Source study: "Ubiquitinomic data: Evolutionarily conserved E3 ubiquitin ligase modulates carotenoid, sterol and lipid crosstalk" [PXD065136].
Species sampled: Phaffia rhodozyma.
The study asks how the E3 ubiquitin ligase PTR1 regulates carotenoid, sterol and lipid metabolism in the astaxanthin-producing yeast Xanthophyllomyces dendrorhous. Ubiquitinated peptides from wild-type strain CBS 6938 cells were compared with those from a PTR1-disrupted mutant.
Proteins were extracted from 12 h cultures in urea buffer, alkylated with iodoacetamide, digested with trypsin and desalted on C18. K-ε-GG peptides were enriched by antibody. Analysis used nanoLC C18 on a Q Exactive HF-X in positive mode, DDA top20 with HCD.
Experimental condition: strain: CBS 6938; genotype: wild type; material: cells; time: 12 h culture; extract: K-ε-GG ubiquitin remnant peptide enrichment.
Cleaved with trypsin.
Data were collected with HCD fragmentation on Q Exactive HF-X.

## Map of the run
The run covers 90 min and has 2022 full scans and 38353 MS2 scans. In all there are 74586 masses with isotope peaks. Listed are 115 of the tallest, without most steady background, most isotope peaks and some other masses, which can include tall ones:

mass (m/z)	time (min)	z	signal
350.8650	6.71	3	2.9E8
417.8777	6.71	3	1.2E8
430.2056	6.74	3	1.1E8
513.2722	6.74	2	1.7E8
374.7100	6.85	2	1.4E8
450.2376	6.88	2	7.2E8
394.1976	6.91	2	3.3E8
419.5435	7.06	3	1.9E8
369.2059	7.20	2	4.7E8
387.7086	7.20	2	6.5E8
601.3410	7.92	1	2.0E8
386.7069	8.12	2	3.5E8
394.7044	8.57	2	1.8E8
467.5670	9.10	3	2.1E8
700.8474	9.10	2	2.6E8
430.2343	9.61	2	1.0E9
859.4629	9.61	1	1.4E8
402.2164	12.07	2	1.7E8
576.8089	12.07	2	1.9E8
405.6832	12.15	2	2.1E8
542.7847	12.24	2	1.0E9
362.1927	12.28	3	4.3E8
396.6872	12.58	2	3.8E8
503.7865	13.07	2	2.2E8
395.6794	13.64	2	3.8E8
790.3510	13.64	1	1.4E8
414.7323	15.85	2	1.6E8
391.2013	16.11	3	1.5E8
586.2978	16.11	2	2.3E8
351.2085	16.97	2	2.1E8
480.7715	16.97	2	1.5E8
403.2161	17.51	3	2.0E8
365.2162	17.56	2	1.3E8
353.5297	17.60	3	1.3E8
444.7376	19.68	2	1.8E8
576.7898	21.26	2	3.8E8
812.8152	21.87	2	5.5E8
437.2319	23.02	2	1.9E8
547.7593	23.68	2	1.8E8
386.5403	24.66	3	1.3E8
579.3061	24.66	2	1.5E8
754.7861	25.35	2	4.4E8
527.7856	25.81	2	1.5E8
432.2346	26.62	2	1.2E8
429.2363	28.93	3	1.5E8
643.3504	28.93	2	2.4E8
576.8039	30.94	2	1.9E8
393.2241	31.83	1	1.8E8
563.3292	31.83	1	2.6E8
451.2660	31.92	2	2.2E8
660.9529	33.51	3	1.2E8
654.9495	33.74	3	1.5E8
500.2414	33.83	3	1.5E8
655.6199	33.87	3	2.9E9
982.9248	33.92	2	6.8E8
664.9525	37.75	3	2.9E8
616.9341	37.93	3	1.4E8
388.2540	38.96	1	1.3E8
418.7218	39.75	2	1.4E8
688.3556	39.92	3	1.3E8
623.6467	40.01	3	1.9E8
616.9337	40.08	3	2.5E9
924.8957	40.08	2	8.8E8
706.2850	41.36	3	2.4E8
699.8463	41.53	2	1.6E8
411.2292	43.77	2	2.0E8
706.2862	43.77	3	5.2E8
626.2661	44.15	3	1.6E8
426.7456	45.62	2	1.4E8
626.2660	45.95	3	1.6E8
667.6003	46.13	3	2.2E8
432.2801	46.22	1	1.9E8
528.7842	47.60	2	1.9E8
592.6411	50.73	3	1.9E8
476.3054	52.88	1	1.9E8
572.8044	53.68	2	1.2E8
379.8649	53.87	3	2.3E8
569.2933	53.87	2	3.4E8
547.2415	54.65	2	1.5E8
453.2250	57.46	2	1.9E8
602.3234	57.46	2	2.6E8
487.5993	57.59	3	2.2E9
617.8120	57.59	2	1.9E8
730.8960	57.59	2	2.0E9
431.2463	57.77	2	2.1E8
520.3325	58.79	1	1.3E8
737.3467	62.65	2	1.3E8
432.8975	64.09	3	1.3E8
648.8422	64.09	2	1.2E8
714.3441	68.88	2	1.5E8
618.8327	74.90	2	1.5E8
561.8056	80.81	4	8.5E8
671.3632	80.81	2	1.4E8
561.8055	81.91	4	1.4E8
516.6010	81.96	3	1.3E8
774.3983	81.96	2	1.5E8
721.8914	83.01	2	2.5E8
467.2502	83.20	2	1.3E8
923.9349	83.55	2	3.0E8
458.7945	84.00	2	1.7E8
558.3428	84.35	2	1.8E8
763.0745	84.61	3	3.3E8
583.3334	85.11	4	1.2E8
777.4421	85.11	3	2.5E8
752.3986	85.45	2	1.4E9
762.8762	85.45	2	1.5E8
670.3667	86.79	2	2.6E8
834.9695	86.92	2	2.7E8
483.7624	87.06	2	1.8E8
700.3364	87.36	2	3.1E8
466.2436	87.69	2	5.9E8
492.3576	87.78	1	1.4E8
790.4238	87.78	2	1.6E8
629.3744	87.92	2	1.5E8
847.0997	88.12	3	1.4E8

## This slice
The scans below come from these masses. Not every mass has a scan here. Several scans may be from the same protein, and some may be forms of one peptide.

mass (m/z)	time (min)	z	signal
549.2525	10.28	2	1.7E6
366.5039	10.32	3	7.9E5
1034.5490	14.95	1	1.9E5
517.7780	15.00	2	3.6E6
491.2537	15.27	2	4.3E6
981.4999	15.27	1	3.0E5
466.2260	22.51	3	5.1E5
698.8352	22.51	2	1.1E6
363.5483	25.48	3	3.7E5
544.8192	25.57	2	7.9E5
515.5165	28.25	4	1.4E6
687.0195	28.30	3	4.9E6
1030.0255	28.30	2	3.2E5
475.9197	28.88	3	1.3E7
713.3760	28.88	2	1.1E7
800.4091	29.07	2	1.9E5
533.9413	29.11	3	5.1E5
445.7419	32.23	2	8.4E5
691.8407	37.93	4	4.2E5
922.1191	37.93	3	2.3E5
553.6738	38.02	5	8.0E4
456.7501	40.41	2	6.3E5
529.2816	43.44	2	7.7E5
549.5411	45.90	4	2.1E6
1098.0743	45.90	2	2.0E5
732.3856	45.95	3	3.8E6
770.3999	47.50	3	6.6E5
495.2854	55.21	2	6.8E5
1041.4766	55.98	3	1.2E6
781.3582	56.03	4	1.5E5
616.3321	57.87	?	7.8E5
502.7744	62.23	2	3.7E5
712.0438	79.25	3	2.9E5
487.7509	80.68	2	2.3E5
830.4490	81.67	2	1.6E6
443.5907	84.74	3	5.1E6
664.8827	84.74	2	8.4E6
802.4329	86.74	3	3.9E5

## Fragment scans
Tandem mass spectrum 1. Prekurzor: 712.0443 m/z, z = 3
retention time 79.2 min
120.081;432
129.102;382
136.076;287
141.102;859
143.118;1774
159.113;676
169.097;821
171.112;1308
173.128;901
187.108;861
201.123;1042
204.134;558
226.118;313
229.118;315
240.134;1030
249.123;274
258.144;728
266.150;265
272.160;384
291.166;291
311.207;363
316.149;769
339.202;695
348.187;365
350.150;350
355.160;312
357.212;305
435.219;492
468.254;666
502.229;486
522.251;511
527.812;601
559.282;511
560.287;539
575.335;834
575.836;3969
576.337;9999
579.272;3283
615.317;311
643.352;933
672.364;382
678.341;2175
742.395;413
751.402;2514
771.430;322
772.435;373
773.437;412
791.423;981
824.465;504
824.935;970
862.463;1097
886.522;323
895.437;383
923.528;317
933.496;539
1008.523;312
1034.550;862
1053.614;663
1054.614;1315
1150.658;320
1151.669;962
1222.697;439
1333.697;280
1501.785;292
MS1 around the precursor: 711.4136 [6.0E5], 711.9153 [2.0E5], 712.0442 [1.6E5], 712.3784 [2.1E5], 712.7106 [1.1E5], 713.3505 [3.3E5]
Matches:
1. GLSVEFPAGK[+114.0429]TAALVGSSGSGK (confidence 99%)
From: p-loop containing nucleoside triphosphate hydrolase protein (A0A0F7SFD7, Phaffia rhodozyma)
Fragment assignments: 579.27 [y7], 751.40 [y16 2+], 678.34 [y8], 143.12 [a2], 171.11 [b2], 862.46 [y10], 201.12 [int. LS], 240.13 [b3-H2O], 791.42 [y9], 824.94 [y17 2+], 173.13 [int. LS-CO], 1034.55 [y12], 187.11 [y2-NH3], 141.10 [int. PA-CO], 169.10 [int. PA], 316.15 [int. SVE], 258.14 [b3], 339.20 [b4-H2O], 468.25 [int. PAGK[+114.0429]], 204.13 [y2], 933.50 [y11], 522.25 [y6], 435.22 [y5], 120.08 [Imm-F], 742.40 [y16-H2O 2+], 129.10 [y1-H2O], 348.19 [y4], 229.12 [int. VE], 226.12 [int. PAG], 615.32 [b6-H2O], 357.21 [b4], 1501.79 [y16], 291.17 [y3], 1333.70 [y14]

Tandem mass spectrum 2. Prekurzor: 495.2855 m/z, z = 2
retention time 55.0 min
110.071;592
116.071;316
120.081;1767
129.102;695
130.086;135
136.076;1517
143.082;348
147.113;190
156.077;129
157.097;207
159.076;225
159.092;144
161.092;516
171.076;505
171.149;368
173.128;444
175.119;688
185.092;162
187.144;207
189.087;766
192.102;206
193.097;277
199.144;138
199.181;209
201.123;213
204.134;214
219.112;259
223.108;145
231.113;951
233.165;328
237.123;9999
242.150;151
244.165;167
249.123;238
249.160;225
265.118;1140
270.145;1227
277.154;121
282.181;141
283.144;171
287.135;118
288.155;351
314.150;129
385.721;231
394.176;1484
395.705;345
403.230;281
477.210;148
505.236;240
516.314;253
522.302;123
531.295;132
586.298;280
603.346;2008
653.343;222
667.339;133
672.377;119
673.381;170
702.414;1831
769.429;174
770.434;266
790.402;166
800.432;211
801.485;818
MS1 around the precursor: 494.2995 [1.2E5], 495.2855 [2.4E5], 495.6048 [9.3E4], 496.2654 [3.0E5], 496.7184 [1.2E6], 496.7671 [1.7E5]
Matches:
1. STVVSLVER (confidence 99%)
From: p-loop containing nucleoside triphosphate hydrolase protein (A0A0F7SFD7, Phaffia rhodozyma)
Fragment assignments: 603.35 [y5], 702.41 [y6], 270.15 [b3-H2O], 801.49 [y7], 189.09 [b2], 175.12 [y1], 161.09 [a2], 171.08 [b2-H2O], 288.16 [b3], 403.23 [y3], 516.31 [y4], 287.14 [y2-NH3]

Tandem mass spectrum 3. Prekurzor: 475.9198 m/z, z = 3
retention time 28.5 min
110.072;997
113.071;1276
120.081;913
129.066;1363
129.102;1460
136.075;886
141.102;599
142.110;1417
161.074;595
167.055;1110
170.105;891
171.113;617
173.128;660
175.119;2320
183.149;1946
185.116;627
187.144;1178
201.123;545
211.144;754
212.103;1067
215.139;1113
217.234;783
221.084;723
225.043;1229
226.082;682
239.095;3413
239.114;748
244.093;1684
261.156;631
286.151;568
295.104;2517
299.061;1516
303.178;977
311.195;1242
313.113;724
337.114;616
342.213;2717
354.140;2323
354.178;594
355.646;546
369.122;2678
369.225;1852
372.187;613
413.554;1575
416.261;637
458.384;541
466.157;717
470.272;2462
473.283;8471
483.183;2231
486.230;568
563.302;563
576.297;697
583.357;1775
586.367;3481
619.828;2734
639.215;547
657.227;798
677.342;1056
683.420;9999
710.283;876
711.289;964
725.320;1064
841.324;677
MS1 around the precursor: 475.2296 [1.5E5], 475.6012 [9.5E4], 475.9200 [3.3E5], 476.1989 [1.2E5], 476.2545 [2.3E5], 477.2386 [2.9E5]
Matches:
1. EQNEK[+114.0429]PLGLQR (confidence 95%)
From: p-loop containing nucleoside triphosphate hydrolase protein (A0A0F7SFD7, Phaffia rhodozyma)
Fragment assignments: 683.42 [y6], 473.28 [y4], 586.37 [y5], 342.21 [y6 2+], 354.14 [b3-H2O], 175.12 [y1], 483.18 [b4-H2O], 725.32 [b5-H2O], 303.18 [y2], 416.26 [y3], 286.15 [y2-NH3], 486.23 [int. NEK[+114.0429]]

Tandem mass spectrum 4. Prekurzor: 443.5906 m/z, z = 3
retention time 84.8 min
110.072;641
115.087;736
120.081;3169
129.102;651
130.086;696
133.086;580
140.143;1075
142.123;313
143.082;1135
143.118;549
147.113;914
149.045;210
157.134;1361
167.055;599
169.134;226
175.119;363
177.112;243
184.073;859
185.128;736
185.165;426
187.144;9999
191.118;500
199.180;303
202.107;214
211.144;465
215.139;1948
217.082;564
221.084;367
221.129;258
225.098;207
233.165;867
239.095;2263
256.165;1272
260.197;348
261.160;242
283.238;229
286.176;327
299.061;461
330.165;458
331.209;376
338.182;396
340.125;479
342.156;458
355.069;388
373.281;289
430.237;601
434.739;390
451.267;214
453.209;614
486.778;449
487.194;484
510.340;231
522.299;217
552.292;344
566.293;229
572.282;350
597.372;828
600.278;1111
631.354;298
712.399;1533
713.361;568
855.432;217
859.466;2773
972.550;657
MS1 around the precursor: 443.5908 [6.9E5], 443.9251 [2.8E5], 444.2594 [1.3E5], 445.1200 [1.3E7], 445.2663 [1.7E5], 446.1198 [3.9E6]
Matches:
1. TLAALFDSHIIK (confidence 99%)
From: p-loop containing nucleoside triphosphate hydrolase protein (A0A0F7SFD7, Phaffia rhodozyma)
Fragment assignments: 187.14 [y3 2+], 120.08 [Imm-F], 859.47 [y7], 215.14 [b2], 712.40 [y6], 157.13 [int. LA-CO], 256.17 [int. LAA], 143.08 [int. AA], 147.11 [y1], 233.17 [int. LF-CO], 597.37 [y5], 115.09 [int. AA-CO], 185.13 [int. LA], 130.09 [y1-NH3], 972.55 [y8], 129.10 [y1-H2O], 110.07 [Imm-H], 453.21 [int. DSHI], 430.24 [y7 2+], 487.19 [int. FDSH], 340.13 [int. DSH], 486.78 [y8 2+], 338.18 [int. SHI], 260.20 [y2], 286.18 [b3], 373.28 [y3], 261.16 [int. LF], 510.34 [y4], 522.30 [y9 2+], 451.27 [int. SHII], 225.10 [int. SH]

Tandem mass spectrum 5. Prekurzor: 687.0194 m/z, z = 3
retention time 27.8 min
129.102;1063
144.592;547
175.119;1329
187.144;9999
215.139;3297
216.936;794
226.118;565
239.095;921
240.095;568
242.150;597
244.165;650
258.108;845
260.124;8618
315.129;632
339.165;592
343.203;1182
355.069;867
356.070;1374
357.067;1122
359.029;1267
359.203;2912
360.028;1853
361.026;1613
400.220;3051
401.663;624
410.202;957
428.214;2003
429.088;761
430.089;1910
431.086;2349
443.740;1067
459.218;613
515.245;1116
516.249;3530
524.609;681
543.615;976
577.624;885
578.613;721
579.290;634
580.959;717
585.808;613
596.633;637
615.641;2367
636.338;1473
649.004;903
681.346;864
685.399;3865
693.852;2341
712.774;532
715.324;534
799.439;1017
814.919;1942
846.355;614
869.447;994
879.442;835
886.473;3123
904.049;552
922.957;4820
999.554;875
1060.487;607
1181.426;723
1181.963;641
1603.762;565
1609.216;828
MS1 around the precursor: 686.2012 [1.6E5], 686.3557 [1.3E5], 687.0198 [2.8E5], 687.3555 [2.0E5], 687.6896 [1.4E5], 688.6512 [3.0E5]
Matches:
1. TLSEK[+114.0429]DSNAISNPTKPSR (confidence 99%)
From: p-loop containing nucleoside triphosphate hydrolase protein (A0A0F7SFD7, Phaffia rhodozyma)
Fragment assignments: 187.14 [a2], 922.96 [y16 2+], 685.40 [y6], 215.14 [b2], 886.47 [y8], 400.22 [y7 2+], 359.20 [y3], 615.64 [y16 3+], 693.85 [y13 2+], 814.92 [y14 2+], 636.34 [y12 2+], 175.12 [y1], 343.20 [y6 2+], 443.74 [y8 2+], 799.44 [y7], 869.45 [y8-NH3], 999.55 [y9], 681.35 [prec-NH3 3+], 879.44 [y15 2+], 459.22 [int. SEK[+114.0429]], 1060.49 [b9]

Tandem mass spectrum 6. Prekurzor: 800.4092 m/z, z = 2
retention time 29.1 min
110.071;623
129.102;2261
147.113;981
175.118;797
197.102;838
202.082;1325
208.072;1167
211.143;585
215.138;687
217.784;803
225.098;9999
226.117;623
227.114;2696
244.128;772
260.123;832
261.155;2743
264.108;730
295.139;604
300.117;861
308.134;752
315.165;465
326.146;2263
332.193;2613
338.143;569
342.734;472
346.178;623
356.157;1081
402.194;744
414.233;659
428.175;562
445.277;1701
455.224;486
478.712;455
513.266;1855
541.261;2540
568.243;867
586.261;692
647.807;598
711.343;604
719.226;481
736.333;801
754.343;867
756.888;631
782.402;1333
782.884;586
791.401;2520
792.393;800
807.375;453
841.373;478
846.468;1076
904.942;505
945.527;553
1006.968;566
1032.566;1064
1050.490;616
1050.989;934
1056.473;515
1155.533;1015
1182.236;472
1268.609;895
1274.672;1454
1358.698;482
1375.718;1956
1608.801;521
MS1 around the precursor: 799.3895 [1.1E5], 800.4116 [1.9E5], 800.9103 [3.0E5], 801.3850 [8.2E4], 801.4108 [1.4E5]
Matches:
1. SHTGGQSVSSQVLANK (confidence 99%)
From: p-loop containing nucleoside triphosphate hydrolase protein (A0A0F7SFD7, Phaffia rhodozyma)
Fragment assignments: 225.10 [b2], 261.16 [y2], 332.19 [y3], 791.40 [prec-H2O 2+], 326.15 [b3], 129.10 [y1-H2O], 1375.72 [y14], 445.28 [y4], 1274.67 [y13], 846.47 [y8], 1032.57 [y10], 1155.53 [b12], 147.11 [y1], 1268.61 [b13], 568.24 [b6], 754.34 [b8], 197.10 [a2], 736.33 [b8-H2O], 244.13 [y2-NH3], 308.13 [b3-H2O], 402.19 [int. QSVS], 756.89 [y15 2+], 110.07 [Imm-H], 945.53 [y9], 1056.47 [b11], 1358.70 [y14-NH3], 841.37 [b9], 315.17 [y3-NH3]

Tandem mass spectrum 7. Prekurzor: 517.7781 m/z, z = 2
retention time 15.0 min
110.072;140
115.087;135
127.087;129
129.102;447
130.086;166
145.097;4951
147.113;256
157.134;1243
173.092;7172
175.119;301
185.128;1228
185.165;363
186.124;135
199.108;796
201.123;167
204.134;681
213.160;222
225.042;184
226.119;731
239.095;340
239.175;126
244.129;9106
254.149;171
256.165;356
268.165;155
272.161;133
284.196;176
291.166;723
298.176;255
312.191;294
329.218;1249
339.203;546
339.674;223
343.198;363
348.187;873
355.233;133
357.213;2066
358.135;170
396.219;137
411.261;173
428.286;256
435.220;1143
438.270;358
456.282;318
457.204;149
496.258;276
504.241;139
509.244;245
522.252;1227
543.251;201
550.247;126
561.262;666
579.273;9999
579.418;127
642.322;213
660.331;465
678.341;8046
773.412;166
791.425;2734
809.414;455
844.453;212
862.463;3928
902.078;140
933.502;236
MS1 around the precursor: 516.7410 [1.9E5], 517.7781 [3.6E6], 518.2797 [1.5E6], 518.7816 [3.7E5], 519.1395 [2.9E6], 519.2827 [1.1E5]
Compared with scan 1, the neutral mass is about 1099.57 Da lighter. Recurring here: scan 1's y4, y5, y6, y7, y8, y9, y10 and y11.
Matches:
1. TAALVGSSGSGK (confidence 99%)
From: p-loop containing nucleoside triphosphate hydrolase protein (A0A0F7SFD7, Phaffia rhodozyma)
Fragment assignments: 579.27 [y7], 244.13 [b3], 678.34 [y8], 173.09 [b2], 145.10 [a2], 862.46 [y10], 791.43 [y9], 357.21 [b4], 329.22 [a4], 157.13 [int. AL-CO], 185.13 [int. AL], 522.25 [y6], 435.22 [y5], 348.19 [y4], 226.12 [b3-H2O], 291.17 [y3], 204.13 [y2], 561.26 [y7-H2O], 339.20 [b4-H2O], 660.33 [y8-H2O], 129.10 [y1-H2O], 185.17 [int. LV-CO], 438.27 [b5-H2O], 256.17 [int. AAL], 456.28 [b5], 428.29 [a5], 147.11 [y1], 933.50 [y11], 339.67 [y8 2+], 213.16 [int. LV], 844.45 [y10-H2O], 284.20 [int. ALV], 773.41 [y9-H2O], 130.09 [y1-NH3], 504.24 [y6-H2O], 396.22 [y9 2+], 186.12 [y2-H2O], 355.23 [int. AALV]

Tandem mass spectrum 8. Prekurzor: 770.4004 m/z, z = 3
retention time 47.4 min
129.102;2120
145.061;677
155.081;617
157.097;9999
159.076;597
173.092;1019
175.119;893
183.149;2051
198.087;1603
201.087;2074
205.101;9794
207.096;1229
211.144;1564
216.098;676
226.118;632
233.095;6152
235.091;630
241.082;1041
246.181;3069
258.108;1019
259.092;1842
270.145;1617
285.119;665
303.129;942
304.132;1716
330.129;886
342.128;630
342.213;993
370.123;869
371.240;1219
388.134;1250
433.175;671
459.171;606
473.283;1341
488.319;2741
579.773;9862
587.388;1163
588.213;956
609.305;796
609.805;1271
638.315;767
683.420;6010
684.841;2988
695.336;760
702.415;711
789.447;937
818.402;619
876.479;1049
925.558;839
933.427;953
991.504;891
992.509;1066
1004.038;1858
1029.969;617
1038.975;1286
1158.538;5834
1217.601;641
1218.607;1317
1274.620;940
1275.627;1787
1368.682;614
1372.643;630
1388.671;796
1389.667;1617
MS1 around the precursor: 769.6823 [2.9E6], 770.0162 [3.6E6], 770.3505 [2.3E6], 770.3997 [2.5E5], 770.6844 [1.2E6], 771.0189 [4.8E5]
Matches:
1. GSASPLEK[+114.0429]EQNEK[+114.0429]PLGLQR (confidence 35%)
2. anything else (confidence 65%)
From: p-loop containing nucleoside triphosphate hydrolase protein (A0A0F7SFD7, Phaffia rhodozyma), if the peptide is right
Fragment assignments: 683.42 [y6], 1004.04 [y15 2+], 198.09 [b3-H2O], 473.28 [y4], 342.21 [y6 2+], 303.13 [b4], 175.12 [y1], 925.56 [y7], 145.06 [b2], 216.10 [b3], 285.12 [b4-H2O]

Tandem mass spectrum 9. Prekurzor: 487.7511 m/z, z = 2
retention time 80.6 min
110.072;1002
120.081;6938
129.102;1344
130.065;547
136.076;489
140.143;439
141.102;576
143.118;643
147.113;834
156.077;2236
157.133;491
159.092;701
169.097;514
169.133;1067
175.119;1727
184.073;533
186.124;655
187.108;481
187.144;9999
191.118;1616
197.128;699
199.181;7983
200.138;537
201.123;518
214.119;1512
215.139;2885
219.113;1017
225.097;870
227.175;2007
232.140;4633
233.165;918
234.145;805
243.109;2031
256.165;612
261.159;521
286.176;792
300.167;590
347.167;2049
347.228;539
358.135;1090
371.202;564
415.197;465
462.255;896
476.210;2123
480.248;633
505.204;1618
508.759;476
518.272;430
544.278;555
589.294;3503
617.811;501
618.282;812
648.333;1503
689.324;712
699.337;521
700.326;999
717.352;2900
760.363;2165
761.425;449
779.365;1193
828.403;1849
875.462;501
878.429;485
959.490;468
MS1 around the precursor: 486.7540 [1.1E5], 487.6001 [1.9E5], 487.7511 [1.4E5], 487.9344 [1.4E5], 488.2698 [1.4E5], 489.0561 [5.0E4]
Compared with scan 4, the neutral mass is about 354.26 Da lighter. Shared peaks include scan 4's b2 and b3. Moved by the same mass: that scan's y4 to 156.08 (y1 here), y5 to 243.11 (y2 here), y6 to 358.14 (y3 here), y7 to 505.20 (y4 here), y8 to 618.28 (y5 here).
Matches:
1. TLAALFDSH (confidence 99%)
From: p-loop containing nucleoside triphosphate hydrolase protein (A0A0F7SFD7, Phaffia rhodozyma)
Fragment assignments: 187.14 [a2], 120.08 [Imm-F], 215.14 [b2], 156.08 [y1], 760.36 [y7], 243.11 [y2], 505.20 [y4], 358.14 [y3], 110.07 [Imm-H], 225.10 [y2-H2O], 618.28 [y5], 286.18 [b3], 689.32 [y6], 197.13 [b2-H2O], 256.17 [int. LAA]

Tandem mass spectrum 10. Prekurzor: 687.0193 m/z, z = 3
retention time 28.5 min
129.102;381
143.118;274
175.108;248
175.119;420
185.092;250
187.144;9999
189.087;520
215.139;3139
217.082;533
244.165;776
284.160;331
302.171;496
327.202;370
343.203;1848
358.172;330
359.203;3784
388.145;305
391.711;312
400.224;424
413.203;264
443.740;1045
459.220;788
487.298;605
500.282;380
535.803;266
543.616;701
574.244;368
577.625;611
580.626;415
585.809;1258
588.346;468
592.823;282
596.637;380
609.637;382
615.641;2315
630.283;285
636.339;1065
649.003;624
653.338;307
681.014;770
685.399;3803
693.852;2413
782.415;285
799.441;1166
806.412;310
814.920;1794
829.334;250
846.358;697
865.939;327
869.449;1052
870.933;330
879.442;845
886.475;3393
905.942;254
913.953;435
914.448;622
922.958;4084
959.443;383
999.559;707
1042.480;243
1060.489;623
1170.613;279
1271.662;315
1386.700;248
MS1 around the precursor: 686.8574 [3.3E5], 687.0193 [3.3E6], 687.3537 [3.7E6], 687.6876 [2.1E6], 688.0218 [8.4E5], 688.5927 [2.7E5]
The same precursor as scan 5. Recurring here: that scan's y8 2+, y9, y12 2+, y13 2+, y14 2+, y15 2+, y16 2+ and y16 3+.
Matches:
1. TLSEK[+114.0429]DSNAISNPTKPSR (confidence 99%)
From: p-loop containing nucleoside triphosphate hydrolase protein (A0A0F7SFD7, Phaffia rhodozyma)
Fragment assignments: 187.14 [a2], 922.96 [y16 2+], 685.40 [y6], 359.20 [y3], 886.48 [y8], 215.14 [b2], 693.85 [y13 2+], 615.64 [y16 3+], 343.20 [y6 2+], 814.92 [y14 2+], 799.44 [y7], 636.34 [y12 2+], 869.45 [y8-NH3], 443.74 [y8 2+], 879.44 [y15 2+], 459.22 [int. SEK[+114.0429]], 681.01 [prec-H2O 3+], 999.56 [y9], 1060.49 [b9], 914.45 [y16-NH3 2+], 487.30 [y4], 217.08 [int. SE], 189.09 [int. SE-CO], 302.17 [b3], 588.35 [y5], 913.95 [y16-H2O 2+], 400.22 [y7 2+], 175.12 [y1], 500.28 [y9 2+], 327.20 [int. PTK], 574.24 [int. SEK[+114.0429]D], 284.16 [b3-H2O], 358.17 [int. K[+114.0429]D], 870.93 [y15-NH3 2+], 1271.66 [y12], 391.71 [y7-NH3 2+], 806.41 [y14-NH3 2+], 653.34 [y17 3+], 388.15 [int. DSNA], 782.42 [y7-NH3], 592.82 [y11 2+], 535.80 [y10 2+], 413.20 [b4-H2O], 185.09 [int. PS], 1386.70 [y13], 1042.48 [b9-H2O]

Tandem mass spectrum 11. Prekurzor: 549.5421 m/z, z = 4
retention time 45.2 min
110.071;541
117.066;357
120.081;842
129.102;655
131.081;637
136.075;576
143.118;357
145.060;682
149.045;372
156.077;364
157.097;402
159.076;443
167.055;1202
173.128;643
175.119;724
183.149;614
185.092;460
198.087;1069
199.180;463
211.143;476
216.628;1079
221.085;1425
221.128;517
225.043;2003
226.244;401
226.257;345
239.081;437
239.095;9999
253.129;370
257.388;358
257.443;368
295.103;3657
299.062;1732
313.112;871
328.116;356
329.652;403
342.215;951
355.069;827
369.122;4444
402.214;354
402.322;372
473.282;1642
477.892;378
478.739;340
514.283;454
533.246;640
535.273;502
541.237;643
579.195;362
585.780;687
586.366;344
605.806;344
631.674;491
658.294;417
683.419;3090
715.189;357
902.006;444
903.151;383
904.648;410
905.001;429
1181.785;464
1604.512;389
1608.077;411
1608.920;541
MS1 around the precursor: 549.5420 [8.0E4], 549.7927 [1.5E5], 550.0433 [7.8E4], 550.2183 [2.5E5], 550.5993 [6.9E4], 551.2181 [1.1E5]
Relative to scan 3, this peptide measures about 769.40 Da heavier. The peaks in common include that scan's y1, y4, y5, y6 and y6 2+.
Matches:
1. GSASPLEKEQNEK[+114.0429]PLGLQR (confidence 55%)
2. GSASPLEK[+114.0429]EQNEKPLGLQR (confidence 35%)
Positional isomers that this scan does not fully resolve.
From: p-loop containing nucleoside triphosphate hydrolase protein (A0A0F7SFD7, Phaffia rhodozyma)
Fragment assignments (best match): 683.42 [y6], 473.28 [y4], 198.09 [b3-H2O], 342.22 [y6 2+], 175.12 [y1], 145.06 [b2], 117.07 [a2], 586.37 [y5]

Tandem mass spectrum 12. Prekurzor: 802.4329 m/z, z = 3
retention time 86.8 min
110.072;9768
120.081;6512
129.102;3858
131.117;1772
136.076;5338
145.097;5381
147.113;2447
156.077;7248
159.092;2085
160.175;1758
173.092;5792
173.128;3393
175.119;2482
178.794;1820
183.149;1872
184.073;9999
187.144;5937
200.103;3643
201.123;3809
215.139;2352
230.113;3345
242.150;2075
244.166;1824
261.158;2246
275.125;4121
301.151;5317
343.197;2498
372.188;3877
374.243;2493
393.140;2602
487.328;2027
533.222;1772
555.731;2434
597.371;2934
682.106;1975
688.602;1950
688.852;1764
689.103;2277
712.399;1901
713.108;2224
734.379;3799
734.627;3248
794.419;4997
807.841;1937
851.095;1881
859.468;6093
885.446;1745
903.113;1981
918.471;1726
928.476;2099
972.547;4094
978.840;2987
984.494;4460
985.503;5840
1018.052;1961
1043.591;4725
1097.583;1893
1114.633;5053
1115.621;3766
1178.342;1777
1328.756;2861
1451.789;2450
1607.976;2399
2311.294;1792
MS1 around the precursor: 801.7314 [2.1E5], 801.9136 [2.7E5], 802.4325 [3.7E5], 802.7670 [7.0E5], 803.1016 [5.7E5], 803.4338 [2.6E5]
Relative to scan 4, the neutral mass is about 1076.53 Da heavier. Recurring here: scan 4's y1, y3 2+, y5, y6, y7 and y8.
Matches:
1. TAQAFSTQK[+114.0429]TLAALFDSHIIK (confidence 99%)
From: p-loop containing nucleoside triphosphate hydrolase protein (A0A0F7SFD7, Phaffia rhodozyma)
Fragment assignments: 110.07 [Imm-H], 120.08 [Imm-F], 859.47 [y7], 187.14 [y3 2+], 173.09 [b2], 145.10 [a2], 301.15 [b3], 1114.63 [y10], 1043.59 [y9], 972.55 [y8], 372.19 [b4], 129.10 [y1-H2O], 597.37 [y5], 1328.76 [y12], 147.11 [y1], 712.40 [y6]

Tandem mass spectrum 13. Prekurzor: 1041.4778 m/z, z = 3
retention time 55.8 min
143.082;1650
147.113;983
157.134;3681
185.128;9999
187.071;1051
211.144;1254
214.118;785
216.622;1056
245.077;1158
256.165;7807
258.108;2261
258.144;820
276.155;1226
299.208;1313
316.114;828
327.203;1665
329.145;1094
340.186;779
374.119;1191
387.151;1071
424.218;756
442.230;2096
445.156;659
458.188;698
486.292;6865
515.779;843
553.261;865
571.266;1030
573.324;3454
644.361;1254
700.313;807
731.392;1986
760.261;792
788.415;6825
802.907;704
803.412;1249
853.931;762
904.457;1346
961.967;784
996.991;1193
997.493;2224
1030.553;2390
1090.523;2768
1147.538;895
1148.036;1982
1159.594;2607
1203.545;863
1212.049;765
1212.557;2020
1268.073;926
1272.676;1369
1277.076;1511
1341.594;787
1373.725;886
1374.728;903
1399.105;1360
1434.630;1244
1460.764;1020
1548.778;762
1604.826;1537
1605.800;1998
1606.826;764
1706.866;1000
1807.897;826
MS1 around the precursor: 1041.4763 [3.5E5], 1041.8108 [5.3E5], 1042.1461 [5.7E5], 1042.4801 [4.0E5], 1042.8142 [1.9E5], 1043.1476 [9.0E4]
Matches:
1. LAAADEEEDGEADTTGSSTLEK[+114.0429]GSASPLEK (confidence 99%)
From: p-loop containing nucleoside triphosphate hydrolase protein (A0A0F7SFD7, Phaffia rhodozyma)
Fragment assignments: 185.13 [b2], 256.17 [b3], 486.29 [y4], 788.42 [y8], 157.13 [a2], 573.32 [y5], 1159.59 [y10], 1030.55 [y9], 258.11 [int. AAD], 997.49 [y19 2+ M+1], 442.23 [b5], 1212.56 [y23 2+ M+1], 731.39 [y7], 1148.04 [y22 2+ M+1], 327.20 [b4], 143.08 [int. AA], 1272.68 [y11], 299.21 [a4], 211.14 [int. PL], 644.36 [y6], 803.41 [y15 2+ M+1], 276.16 [y2], 996.99 [y19 2+], 374.12 [int. DEE], 245.08 [int. DE], 329.15 [int. AAAD], 387.15 [int. AADE], 187.07 [int. AD], 1460.76 [y13], 147.11 [y1], 1268.07 [y24-NH3 2+], 1374.73 [y12 M+1], 1147.54 [y22 2+], 1373.73 [y12], 553.26 [b6-H2O], 1203.55 [y23-NH3 2+], 515.78 [y9 2+], 316.11 [int. ADE], 258.14 [y2-H2O], 700.31 [b7], 214.12 [int. AAA], 340.19 [int. PLE], 1212.05 [y23 2+], 424.22 [b5-H2O], 802.91 [y15 2+], 445.16 [int. ADEE]

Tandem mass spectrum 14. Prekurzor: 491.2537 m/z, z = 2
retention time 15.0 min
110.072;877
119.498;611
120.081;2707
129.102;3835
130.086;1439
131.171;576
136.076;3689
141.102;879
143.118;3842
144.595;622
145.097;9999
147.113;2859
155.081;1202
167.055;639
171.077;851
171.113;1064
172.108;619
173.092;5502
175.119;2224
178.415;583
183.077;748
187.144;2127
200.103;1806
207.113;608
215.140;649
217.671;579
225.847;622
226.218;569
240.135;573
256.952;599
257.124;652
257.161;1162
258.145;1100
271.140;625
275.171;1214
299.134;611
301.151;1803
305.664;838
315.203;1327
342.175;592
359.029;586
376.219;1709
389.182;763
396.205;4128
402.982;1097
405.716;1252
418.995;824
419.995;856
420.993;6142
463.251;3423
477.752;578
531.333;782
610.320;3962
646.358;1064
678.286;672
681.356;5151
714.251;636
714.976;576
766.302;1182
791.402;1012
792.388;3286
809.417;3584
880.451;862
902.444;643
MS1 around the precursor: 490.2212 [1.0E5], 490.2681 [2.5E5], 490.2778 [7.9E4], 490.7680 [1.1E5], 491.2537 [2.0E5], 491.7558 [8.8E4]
Relative to scan 12, the neutral mass is about 1423.78 Da lighter. The peaks in common include that scan's b2, b3 and y1.
Matches:
1. TAQAFSTQK (confidence 99%)
From: p-loop containing nucleoside triphosphate hydrolase protein (A0A0F7SFD7, Phaffia rhodozyma)
Fragment assignments: 145.10 [a2], 173.09 [b2], 681.36 [y6], 396.21 [y7-H2O 2+], 610.32 [y5], 129.10 [y1-H2O], 809.42 [y7], 463.25 [y4], 792.39 [y7-NH3], 147.11 [y1], 120.08 [Imm-F], 200.10 [int. AQ], 301.15 [b3], 376.22 [y3], 130.09 [y1-NH3], 275.17 [y2], 155.08 [b2-H2O], 257.16 [y2-H2O], 258.15 [y2-NH3], 791.40 [y7-H2O], 880.45 [y8], 305.66 [y5 2+], 271.14 [int. AQA], 172.11 [int. AQ-CO]

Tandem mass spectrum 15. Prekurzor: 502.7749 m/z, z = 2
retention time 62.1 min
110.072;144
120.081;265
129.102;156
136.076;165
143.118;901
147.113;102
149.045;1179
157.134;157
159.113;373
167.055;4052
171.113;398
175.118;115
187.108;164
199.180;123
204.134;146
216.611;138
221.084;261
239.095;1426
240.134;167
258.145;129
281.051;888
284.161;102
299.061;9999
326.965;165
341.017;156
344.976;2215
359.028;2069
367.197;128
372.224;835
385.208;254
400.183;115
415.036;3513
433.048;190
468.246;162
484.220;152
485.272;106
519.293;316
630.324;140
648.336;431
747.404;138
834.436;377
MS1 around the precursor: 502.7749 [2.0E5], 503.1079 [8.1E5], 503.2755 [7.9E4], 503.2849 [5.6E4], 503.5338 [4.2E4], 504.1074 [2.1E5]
Compared with scan 1, the neutral mass is about 1129.58 Da lighter. Shared peaks include scan 1's b2, b3 and y2.
Matches:
1. GLSVEFPAGK (confidence 90%)
From: p-loop containing nucleoside triphosphate hydrolase protein (A0A0F7SFD7, Phaffia rhodozyma)
Fragment assignments: 143.12 [a2], 372.22 [y4], 648.34 [y6], 171.11 [b2], 834.44 [y8], 519.29 [y5], 120.08 [Imm-F], 240.13 [b3-H2O], 187.11 [y2-NH3], 468.25 [b5-H2O], 129.10 [y1-H2O], 204.13 [y2], 630.32 [y6-H2O], 747.40 [y7], 258.15 [b3], 147.11 [y1]

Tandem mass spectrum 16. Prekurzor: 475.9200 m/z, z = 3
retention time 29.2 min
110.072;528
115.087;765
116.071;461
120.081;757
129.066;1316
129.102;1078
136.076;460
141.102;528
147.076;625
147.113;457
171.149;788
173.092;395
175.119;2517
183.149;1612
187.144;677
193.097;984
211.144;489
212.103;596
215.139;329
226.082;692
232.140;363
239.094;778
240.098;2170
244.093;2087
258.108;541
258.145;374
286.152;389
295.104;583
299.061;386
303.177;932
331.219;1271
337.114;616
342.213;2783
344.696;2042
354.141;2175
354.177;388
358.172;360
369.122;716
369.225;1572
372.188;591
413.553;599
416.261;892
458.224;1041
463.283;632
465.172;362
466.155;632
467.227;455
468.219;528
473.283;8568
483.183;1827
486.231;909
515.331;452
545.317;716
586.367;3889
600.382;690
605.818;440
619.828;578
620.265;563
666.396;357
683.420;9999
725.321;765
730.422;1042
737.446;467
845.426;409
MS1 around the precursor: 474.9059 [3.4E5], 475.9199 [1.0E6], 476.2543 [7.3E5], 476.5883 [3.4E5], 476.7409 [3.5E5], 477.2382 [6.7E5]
The same precursor as scan 3. Shared peaks include that scan's y1, y2, y3, y4, y5, y6 and y6 2+.
Matches:
1. EQNEK[+114.0429]PLGLQR (confidence 99%)
From: p-loop containing nucleoside triphosphate hydrolase protein (A0A0F7SFD7, Phaffia rhodozyma)
Fragment assignments: 683.42 [y6], 473.28 [y4], 586.37 [y5], 342.21 [y6 2+], 175.12 [y1], 354.14 [b3-H2O], 240.10 [b2-H2O], 244.09 [int. NE], 483.18 [b4-H2O], 183.15 [int. PL-CO], 303.18 [y2], 486.23 [int. NEK[+114.0429]], 416.26 [y3], 725.32 [b5-H2O], 226.08 [int. NE-H2O], 463.28 [y7 2+], 372.19 [int. EK[+114.0429]], 258.11 [b2], 468.22 [int. NEK[+114.0429]-H2O], 211.14 [int. PL], 286.15 [y2-NH3], 354.18 [int. EK[+114.0429]-H2O], 666.40 [y6-NH3]

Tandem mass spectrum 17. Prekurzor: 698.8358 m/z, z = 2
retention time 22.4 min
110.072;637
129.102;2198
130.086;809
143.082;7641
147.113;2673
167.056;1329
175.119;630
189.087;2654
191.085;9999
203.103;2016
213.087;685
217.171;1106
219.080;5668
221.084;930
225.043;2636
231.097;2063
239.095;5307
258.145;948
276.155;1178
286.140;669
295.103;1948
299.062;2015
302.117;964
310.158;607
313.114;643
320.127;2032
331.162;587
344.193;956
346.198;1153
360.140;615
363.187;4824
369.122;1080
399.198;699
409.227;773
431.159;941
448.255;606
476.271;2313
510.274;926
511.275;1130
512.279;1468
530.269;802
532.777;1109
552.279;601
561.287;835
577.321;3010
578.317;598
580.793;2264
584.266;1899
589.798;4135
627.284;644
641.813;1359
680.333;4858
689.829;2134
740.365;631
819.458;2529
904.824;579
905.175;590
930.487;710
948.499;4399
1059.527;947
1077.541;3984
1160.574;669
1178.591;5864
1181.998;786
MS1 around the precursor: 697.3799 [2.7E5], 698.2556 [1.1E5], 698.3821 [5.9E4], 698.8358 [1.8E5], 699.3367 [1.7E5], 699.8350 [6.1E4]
Matches:
1. SMTEEK[+114.0429]TLSEK (confidence 99%)
From: p-loop containing nucleoside triphosphate hydrolase protein (A0A0F7SFD7, Phaffia rhodozyma)
Fragment assignments: 191.09 [a2], 1178.59 [y9], 219.08 [b2], 363.19 [y3], 948.50 [y7], 589.80 [y9 2+], 1077.54 [y8], 577.32 [y5], 147.11 [y1], 819.46 [y6], 476.27 [y4], 580.79 [y9-H2O 2+], 129.10 [y1-H2O], 689.83 [prec-H2O 2+], 231.10 [int. TE], 320.13 [b3], 203.10 [int. TE-CO], 276.16 [y2], 302.12 [b3-H2O], 344.19 [int. K[+114.0429]T], 258.15 [y2-H2O], 1059.53 [y8-H2O], 431.16 [b4-H2O], 130.09 [y1-NH3], 530.27 [y8-H2O 2+], 930.49 [y7-H2O], 213.09 [int. TE-H2O], 1160.57 [y9-H2O], 360.14 [int. TEE]

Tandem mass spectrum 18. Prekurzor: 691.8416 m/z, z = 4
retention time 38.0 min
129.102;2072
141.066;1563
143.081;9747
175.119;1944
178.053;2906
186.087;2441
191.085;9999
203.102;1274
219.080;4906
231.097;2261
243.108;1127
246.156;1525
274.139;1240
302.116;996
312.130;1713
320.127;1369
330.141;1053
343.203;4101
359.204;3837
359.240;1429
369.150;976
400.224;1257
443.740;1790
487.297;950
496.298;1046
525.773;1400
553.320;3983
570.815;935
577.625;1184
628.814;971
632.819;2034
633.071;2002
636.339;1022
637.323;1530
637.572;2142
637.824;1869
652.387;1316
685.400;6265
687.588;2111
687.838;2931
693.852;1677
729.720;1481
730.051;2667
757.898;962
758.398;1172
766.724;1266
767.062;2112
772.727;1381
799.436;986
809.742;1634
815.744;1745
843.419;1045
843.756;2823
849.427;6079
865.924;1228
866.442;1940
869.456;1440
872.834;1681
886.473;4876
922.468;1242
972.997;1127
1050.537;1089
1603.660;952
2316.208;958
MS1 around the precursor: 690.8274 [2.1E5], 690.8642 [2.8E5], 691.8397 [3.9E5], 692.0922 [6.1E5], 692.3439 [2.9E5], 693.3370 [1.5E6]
Against scan 5, the neutral mass is about 705.30 Da heavier. Shared peaks include that scan's y6, y6 2+, y7, y7 2+, y8, y8 2+, y12 2+ and y13 2+.
Matches:
1. SMTEEK[+114.0429]TLSEKDSNAISNPTKPSR (confidence 99%)
From: p-loop containing nucleoside triphosphate hydrolase protein (A0A0F7SFD7, Phaffia rhodozyma)
Fragment assignments: 191.09 [a2], 685.40 [y6], 849.43 [y22 3+], 219.08 [b2], 886.47 [y8], 343.20 [y6 2+], 359.20 [y3], 687.84 [prec-NH3 4+ M+1], 730.05 [y19 3+ M+1], 186.09 [int. NA], 231.10 [int. TE], 637.57 [y22 4+ M+1], 687.59 [prec-NH3 4+], 175.12 [y1], 637.82 [y22 4+ M+2], 443.74 [y8 2+], 815.74 [y21 3+], 693.85 [y13 2+], 637.32 [y22 4+], 729.72 [y19 3+], 772.73 [y20 3+], 320.13 [b3], 203.10 [int. TE-CO], 400.22 [y7 2+], 577.63 [y16 3+], 758.40 [y14 2+ M+1], 973.00 [y18 2+], 636.34 [y12 2+], 302.12 [b3-H2O], 799.44 [y7], 757.90 [y14 2+], 487.30 [y4]

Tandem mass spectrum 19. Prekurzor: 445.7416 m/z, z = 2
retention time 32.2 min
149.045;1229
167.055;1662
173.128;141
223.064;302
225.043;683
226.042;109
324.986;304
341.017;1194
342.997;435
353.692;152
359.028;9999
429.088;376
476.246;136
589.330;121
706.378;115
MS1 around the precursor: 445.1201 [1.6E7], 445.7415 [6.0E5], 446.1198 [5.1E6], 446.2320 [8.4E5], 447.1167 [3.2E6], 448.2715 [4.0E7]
Matches:
1. GMLLSGGQK (confidence 90%)
From: p-loop containing nucleoside triphosphate hydrolase protein (A0A0F7SFD7, Phaffia rhodozyma)
Fragment assignments: 476.25 [y5], 589.33 [y6]

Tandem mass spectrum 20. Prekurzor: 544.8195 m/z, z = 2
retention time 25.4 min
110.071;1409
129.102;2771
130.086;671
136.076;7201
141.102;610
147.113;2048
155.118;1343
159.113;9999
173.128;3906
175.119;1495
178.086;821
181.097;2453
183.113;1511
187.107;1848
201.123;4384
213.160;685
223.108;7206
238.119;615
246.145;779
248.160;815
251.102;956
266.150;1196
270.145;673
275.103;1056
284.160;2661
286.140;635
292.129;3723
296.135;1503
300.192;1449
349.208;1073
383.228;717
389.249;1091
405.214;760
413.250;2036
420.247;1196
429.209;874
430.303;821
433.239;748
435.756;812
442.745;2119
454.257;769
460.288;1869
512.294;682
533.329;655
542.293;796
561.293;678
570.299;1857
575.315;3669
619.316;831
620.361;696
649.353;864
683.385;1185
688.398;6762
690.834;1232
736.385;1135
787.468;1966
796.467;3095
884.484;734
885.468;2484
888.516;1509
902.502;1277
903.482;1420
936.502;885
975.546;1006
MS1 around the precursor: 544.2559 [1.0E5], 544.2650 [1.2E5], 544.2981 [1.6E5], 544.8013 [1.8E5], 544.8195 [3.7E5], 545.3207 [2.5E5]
Matches:
1. LSTVIDAK[+114.0429]K (confidence 99%)
From: p-loop containing nucleoside triphosphate hydrolase protein (A0A0F7SFD7, Phaffia rhodozyma)
Fragment assignments: 688.40 [y5], 201.12 [b2], 173.13 [a2], 575.32 [y4], 129.10 [y1-H2O], 284.16 [b3-H2O], 147.11 [y1], 787.47 [y6], 460.29 [y3], 183.11 [b2-H2O], 888.52 [y7], 389.25 [y2], 975.55 [y8], 429.21 [int. DAK[+114.0429]], 435.76 [y7-H2O 2+], 542.29 [int. IDAK[+114.0429]], 383.23 [b4-H2O], 130.09 [y1-NH3]

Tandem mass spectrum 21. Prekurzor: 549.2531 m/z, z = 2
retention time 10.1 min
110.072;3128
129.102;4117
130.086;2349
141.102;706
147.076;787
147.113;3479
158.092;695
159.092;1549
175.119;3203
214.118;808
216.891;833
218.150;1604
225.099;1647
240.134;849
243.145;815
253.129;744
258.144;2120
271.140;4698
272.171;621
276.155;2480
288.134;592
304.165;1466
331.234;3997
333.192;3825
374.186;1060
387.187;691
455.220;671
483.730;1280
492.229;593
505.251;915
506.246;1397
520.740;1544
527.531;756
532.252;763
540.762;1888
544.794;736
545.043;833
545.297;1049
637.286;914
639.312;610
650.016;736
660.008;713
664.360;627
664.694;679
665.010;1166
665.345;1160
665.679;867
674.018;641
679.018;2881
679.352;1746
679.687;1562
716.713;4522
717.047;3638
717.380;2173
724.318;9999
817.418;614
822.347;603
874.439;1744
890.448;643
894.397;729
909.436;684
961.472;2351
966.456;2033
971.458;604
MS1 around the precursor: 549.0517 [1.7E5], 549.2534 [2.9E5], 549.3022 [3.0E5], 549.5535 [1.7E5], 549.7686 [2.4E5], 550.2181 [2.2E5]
Matches:
1. MK[+114.0429]SMTEEK (confidence 99%)
From: p-loop containing nucleoside triphosphate hydrolase protein (A0A0F7SFD7, Phaffia rhodozyma)
Fragment assignments: 724.32 [y6], 129.10 [y1-H2O], 147.11 [y1], 276.16 [y2], 130.09 [y1-NH3], 258.14 [y2-H2O], 966.46 [y7], 506.25 [y4], 483.73 [y7 2+], 374.19 [b2], 637.29 [y5], 387.19 [y3-H2O], 822.35 [b6]

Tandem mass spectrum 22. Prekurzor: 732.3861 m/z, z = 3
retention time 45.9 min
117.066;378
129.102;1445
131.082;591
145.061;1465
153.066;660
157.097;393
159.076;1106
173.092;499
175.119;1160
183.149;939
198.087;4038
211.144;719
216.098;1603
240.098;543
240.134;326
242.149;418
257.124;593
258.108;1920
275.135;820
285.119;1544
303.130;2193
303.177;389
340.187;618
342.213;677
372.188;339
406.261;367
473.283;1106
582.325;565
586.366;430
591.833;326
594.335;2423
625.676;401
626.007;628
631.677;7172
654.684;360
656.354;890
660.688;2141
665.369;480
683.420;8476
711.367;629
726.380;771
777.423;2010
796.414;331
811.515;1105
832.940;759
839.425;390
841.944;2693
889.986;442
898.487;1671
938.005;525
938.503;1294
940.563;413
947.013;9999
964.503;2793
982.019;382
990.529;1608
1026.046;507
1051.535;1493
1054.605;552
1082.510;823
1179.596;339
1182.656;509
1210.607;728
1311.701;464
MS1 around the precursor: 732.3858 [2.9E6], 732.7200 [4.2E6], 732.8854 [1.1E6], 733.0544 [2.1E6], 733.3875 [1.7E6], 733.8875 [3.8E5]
Compared with scan 16, this peptide measures about 769.40 Da heavier. Recurring here: scan 16's y1, y2, y4, y5, y6 and y6 2+.
Matches:
1. GSASPLEK[+114.0429]EQNEKPLGLQR (confidence 99%)
From: p-loop containing nucleoside triphosphate hydrolase protein (A0A0F7SFD7, Phaffia rhodozyma)
Fragment assignments: 947.01 [y15 2+], 683.42 [y6], 198.09 [b3-H2O], 841.94 [y13 2+], 303.13 [b4], 660.69 [y16 3+], 777.42 [y12 2+], 258.11 [int. EQ], 898.49 [y14 2+], 990.53 [y16 2+], 216.10 [b3], 285.12 [b4-H2O], 145.06 [b2], 938.50 [y15-NH3 2+], 175.12 [y1], 159.08 [int. SA], 473.28 [y4], 811.52 [y7], 183.15 [int. PL-CO], 656.35 [y11 2+], 275.14 [a4], 726.38 [prec-H2O 3+], 832.94 [y13-H2O 2+], 211.14 [int. PL], 342.21 [y6 2+], 711.37 [int. PLEK[+114.0429]E], 340.19 [int. PLE], 131.08 [int. SA-CO], 582.33 [int. PLEK[+114.0429]], 1054.61 [y9], 240.10 [int. EQ-H2O], 938.01 [y15-H2O 2+], 1182.66 [y10], 1026.05 [y17 2+], 1311.70 [y11], 586.37 [y5], 242.15 [int. LQ], 940.56 [y8], 839.43 [int. PLEK[+114.0429]EQ], 303.18 [y2], 982.02 [y16-NH3 2+], 117.07 [a2], 406.26 [y7 2+], 372.19 [int. EK[+114.0429]], 591.83 [y10 2+]
Another precursor seems to contribute: TALQSPAMAPPPQR/2 at m/z 732.89, with 173.09 [b2], 594.34 [y5], 665.37 [y6], 796.41 [y7], 964.50 [y9], 1051.54 [y10], 1179.60 [y11]

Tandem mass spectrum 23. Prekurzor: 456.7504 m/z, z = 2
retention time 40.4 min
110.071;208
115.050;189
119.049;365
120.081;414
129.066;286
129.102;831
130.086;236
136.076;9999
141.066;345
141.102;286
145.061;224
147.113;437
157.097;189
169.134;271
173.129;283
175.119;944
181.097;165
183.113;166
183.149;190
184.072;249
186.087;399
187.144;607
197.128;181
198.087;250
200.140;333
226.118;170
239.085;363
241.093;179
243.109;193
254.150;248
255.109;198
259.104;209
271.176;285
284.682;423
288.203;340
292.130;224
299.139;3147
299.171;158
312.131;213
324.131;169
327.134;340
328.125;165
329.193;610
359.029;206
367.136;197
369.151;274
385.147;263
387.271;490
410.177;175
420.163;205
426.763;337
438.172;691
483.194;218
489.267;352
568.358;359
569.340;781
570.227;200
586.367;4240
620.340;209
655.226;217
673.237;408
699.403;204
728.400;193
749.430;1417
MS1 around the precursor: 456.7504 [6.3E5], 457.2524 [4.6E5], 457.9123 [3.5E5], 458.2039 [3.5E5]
Matches:
1. YYQAVLR (confidence 75%)
2. anything else (confidence 25%)
From: p-loop containing nucleoside triphosphate hydrolase protein (A0A0F7SFD7, Phaffia rhodozyma), if the peptide is right
Fragment assignments: 136.08 [Imm-Y], 586.37 [y5], 299.14 [a2], 749.43 [y6], 175.12 [y1], 569.34 [y5-NH3], 387.27 [y3], 288.20 [y2], 327.13 [b2], 271.18 [y2-NH3], 292.13 [int. YQ], 299.17 [int. QAV]

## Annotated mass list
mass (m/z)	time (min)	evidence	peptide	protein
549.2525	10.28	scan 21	MK[+114.0429]SMTEEK	p-loop containing nucleoside triphosphate hydrolase protein (A0A0F7SFD7)
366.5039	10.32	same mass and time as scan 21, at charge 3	MK[+114.0429]SMTEEK	p-loop containing nucleoside triphosphate hydrolase protein (A0A0F7SFD7)
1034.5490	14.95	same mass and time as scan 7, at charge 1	TAALVGSSGSGK	p-loop containing nucleoside triphosphate hydrolase protein (A0A0F7SFD7)
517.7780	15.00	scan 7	TAALVGSSGSGK	p-loop containing nucleoside triphosphate hydrolase protein (A0A0F7SFD7)
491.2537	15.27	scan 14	TAQAFSTQK	p-loop containing nucleoside triphosphate hydrolase protein (A0A0F7SFD7)
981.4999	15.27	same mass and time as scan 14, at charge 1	TAQAFSTQK	p-loop containing nucleoside triphosphate hydrolase protein (A0A0F7SFD7)
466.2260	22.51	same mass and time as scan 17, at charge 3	SMTEEK[+114.0429]TLSEK	p-loop containing nucleoside triphosphate hydrolase protein (A0A0F7SFD7)
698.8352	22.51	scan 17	SMTEEK[+114.0429]TLSEK	p-loop containing nucleoside triphosphate hydrolase protein (A0A0F7SFD7)
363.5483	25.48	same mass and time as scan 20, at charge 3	LSTVIDAK[+114.0429]K	p-loop containing nucleoside triphosphate hydrolase protein (A0A0F7SFD7)
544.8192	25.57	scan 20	LSTVIDAK[+114.0429]K	p-loop containing nucleoside triphosphate hydrolase protein (A0A0F7SFD7)
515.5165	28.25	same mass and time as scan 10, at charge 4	TLSEK[+114.0429]DSNAISNPTKPSR	p-loop containing nucleoside triphosphate hydrolase protein (A0A0F7SFD7)
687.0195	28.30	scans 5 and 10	TLSEK[+114.0429]DSNAISNPTKPSR	p-loop containing nucleoside triphosphate hydrolase protein (A0A0F7SFD7)
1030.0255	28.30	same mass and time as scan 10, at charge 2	TLSEK[+114.0429]DSNAISNPTKPSR	p-loop containing nucleoside triphosphate hydrolase protein (A0A0F7SFD7)
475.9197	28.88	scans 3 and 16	EQNEK[+114.0429]PLGLQR	p-loop containing nucleoside triphosphate hydrolase protein (A0A0F7SFD7)
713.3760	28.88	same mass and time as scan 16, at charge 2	EQNEK[+114.0429]PLGLQR	p-loop containing nucleoside triphosphate hydrolase protein (A0A0F7SFD7)
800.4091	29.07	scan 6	SHTGGQSVSSQVLANK	p-loop containing nucleoside triphosphate hydrolase protein (A0A0F7SFD7)
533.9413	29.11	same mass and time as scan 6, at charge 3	SHTGGQSVSSQVLANK	p-loop containing nucleoside triphosphate hydrolase protein (A0A0F7SFD7)
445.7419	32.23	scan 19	GMLLSGGQK	p-loop containing nucleoside triphosphate hydrolase protein (A0A0F7SFD7)
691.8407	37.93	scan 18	SMTEEK[+114.0429]TLSEKDSNAISNPTKPSR	p-loop containing nucleoside triphosphate hydrolase protein (A0A0F7SFD7)
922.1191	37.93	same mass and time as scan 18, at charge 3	SMTEEK[+114.0429]TLSEKDSNAISNPTKPSR	p-loop containing nucleoside triphosphate hydrolase protein (A0A0F7SFD7)
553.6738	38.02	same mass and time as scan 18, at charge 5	SMTEEK[+114.0429]TLSEKDSNAISNPTKPSR	p-loop containing nucleoside triphosphate hydrolase protein (A0A0F7SFD7)
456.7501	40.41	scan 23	YYQAVLR (uncertain)	p-loop containing nucleoside triphosphate hydrolase protein (A0A0F7SFD7), if the peptide is right
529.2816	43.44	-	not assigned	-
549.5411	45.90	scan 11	GSASPLEKEQNEK[+114.0429]PLGLQR (site uncertain)	p-loop containing nucleoside triphosphate hydrolase protein (A0A0F7SFD7)
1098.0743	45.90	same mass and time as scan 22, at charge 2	GSASPLEK[+114.0429]EQNEKPLGLQR	p-loop containing nucleoside triphosphate hydrolase protein (A0A0F7SFD7)
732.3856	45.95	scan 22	GSASPLEK[+114.0429]EQNEKPLGLQR	p-loop containing nucleoside triphosphate hydrolase protein (A0A0F7SFD7)
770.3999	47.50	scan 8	GSASPLEK[+114.0429]EQNEK[+114.0429]PLGLQR (only a guess)	p-loop containing nucleoside triphosphate hydrolase protein (A0A0F7SFD7), if the peptide is right
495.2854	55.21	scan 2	STVVSLVER	p-loop containing nucleoside triphosphate hydrolase protein (A0A0F7SFD7)
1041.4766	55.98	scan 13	LAAADEEEDGEADTTGSSTLEK[+114.0429]GSASPLEK	p-loop containing nucleoside triphosphate hydrolase protein (A0A0F7SFD7)
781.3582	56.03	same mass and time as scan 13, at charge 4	LAAADEEEDGEADTTGSSTLEK[+114.0429]GSASPLEK	p-loop containing nucleoside triphosphate hydrolase protein (A0A0F7SFD7)
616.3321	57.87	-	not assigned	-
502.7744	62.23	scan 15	GLSVEFPAGK	p-loop containing nucleoside triphosphate hydrolase protein (A0A0F7SFD7)
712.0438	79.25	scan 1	GLSVEFPAGK[+114.0429]TAALVGSSGSGK	p-loop containing nucleoside triphosphate hydrolase protein (A0A0F7SFD7)
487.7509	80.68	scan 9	TLAALFDSH	p-loop containing nucleoside triphosphate hydrolase protein (A0A0F7SFD7)
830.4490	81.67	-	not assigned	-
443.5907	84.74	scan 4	TLAALFDSHIIK	p-loop containing nucleoside triphosphate hydrolase protein (A0A0F7SFD7)
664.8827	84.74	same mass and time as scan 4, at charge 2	TLAALFDSHIIK	p-loop containing nucleoside triphosphate hydrolase protein (A0A0F7SFD7)
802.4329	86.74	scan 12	TAQAFSTQK[+114.0429]TLAALFDSHIIK	p-loop containing nucleoside triphosphate hydrolase protein (A0A0F7SFD7)

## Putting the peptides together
- Scans 1, 2, 3, 4, 5, 6, 7, 9, 10, 11, 12, 13, 14, 15, 16, 17, 18, 19, 20, 21 and 22: 18 peptides of p-loop containing nucleoside triphosphate hydrolase protein (A0A0F7SFD7, Phaffia rhodozyma). These scans cover residues 1-26, 302-322, 451-481, 576-584, 637-645 and 679-735 of its 1338 residues. Scans 8 and 23 may belong here too.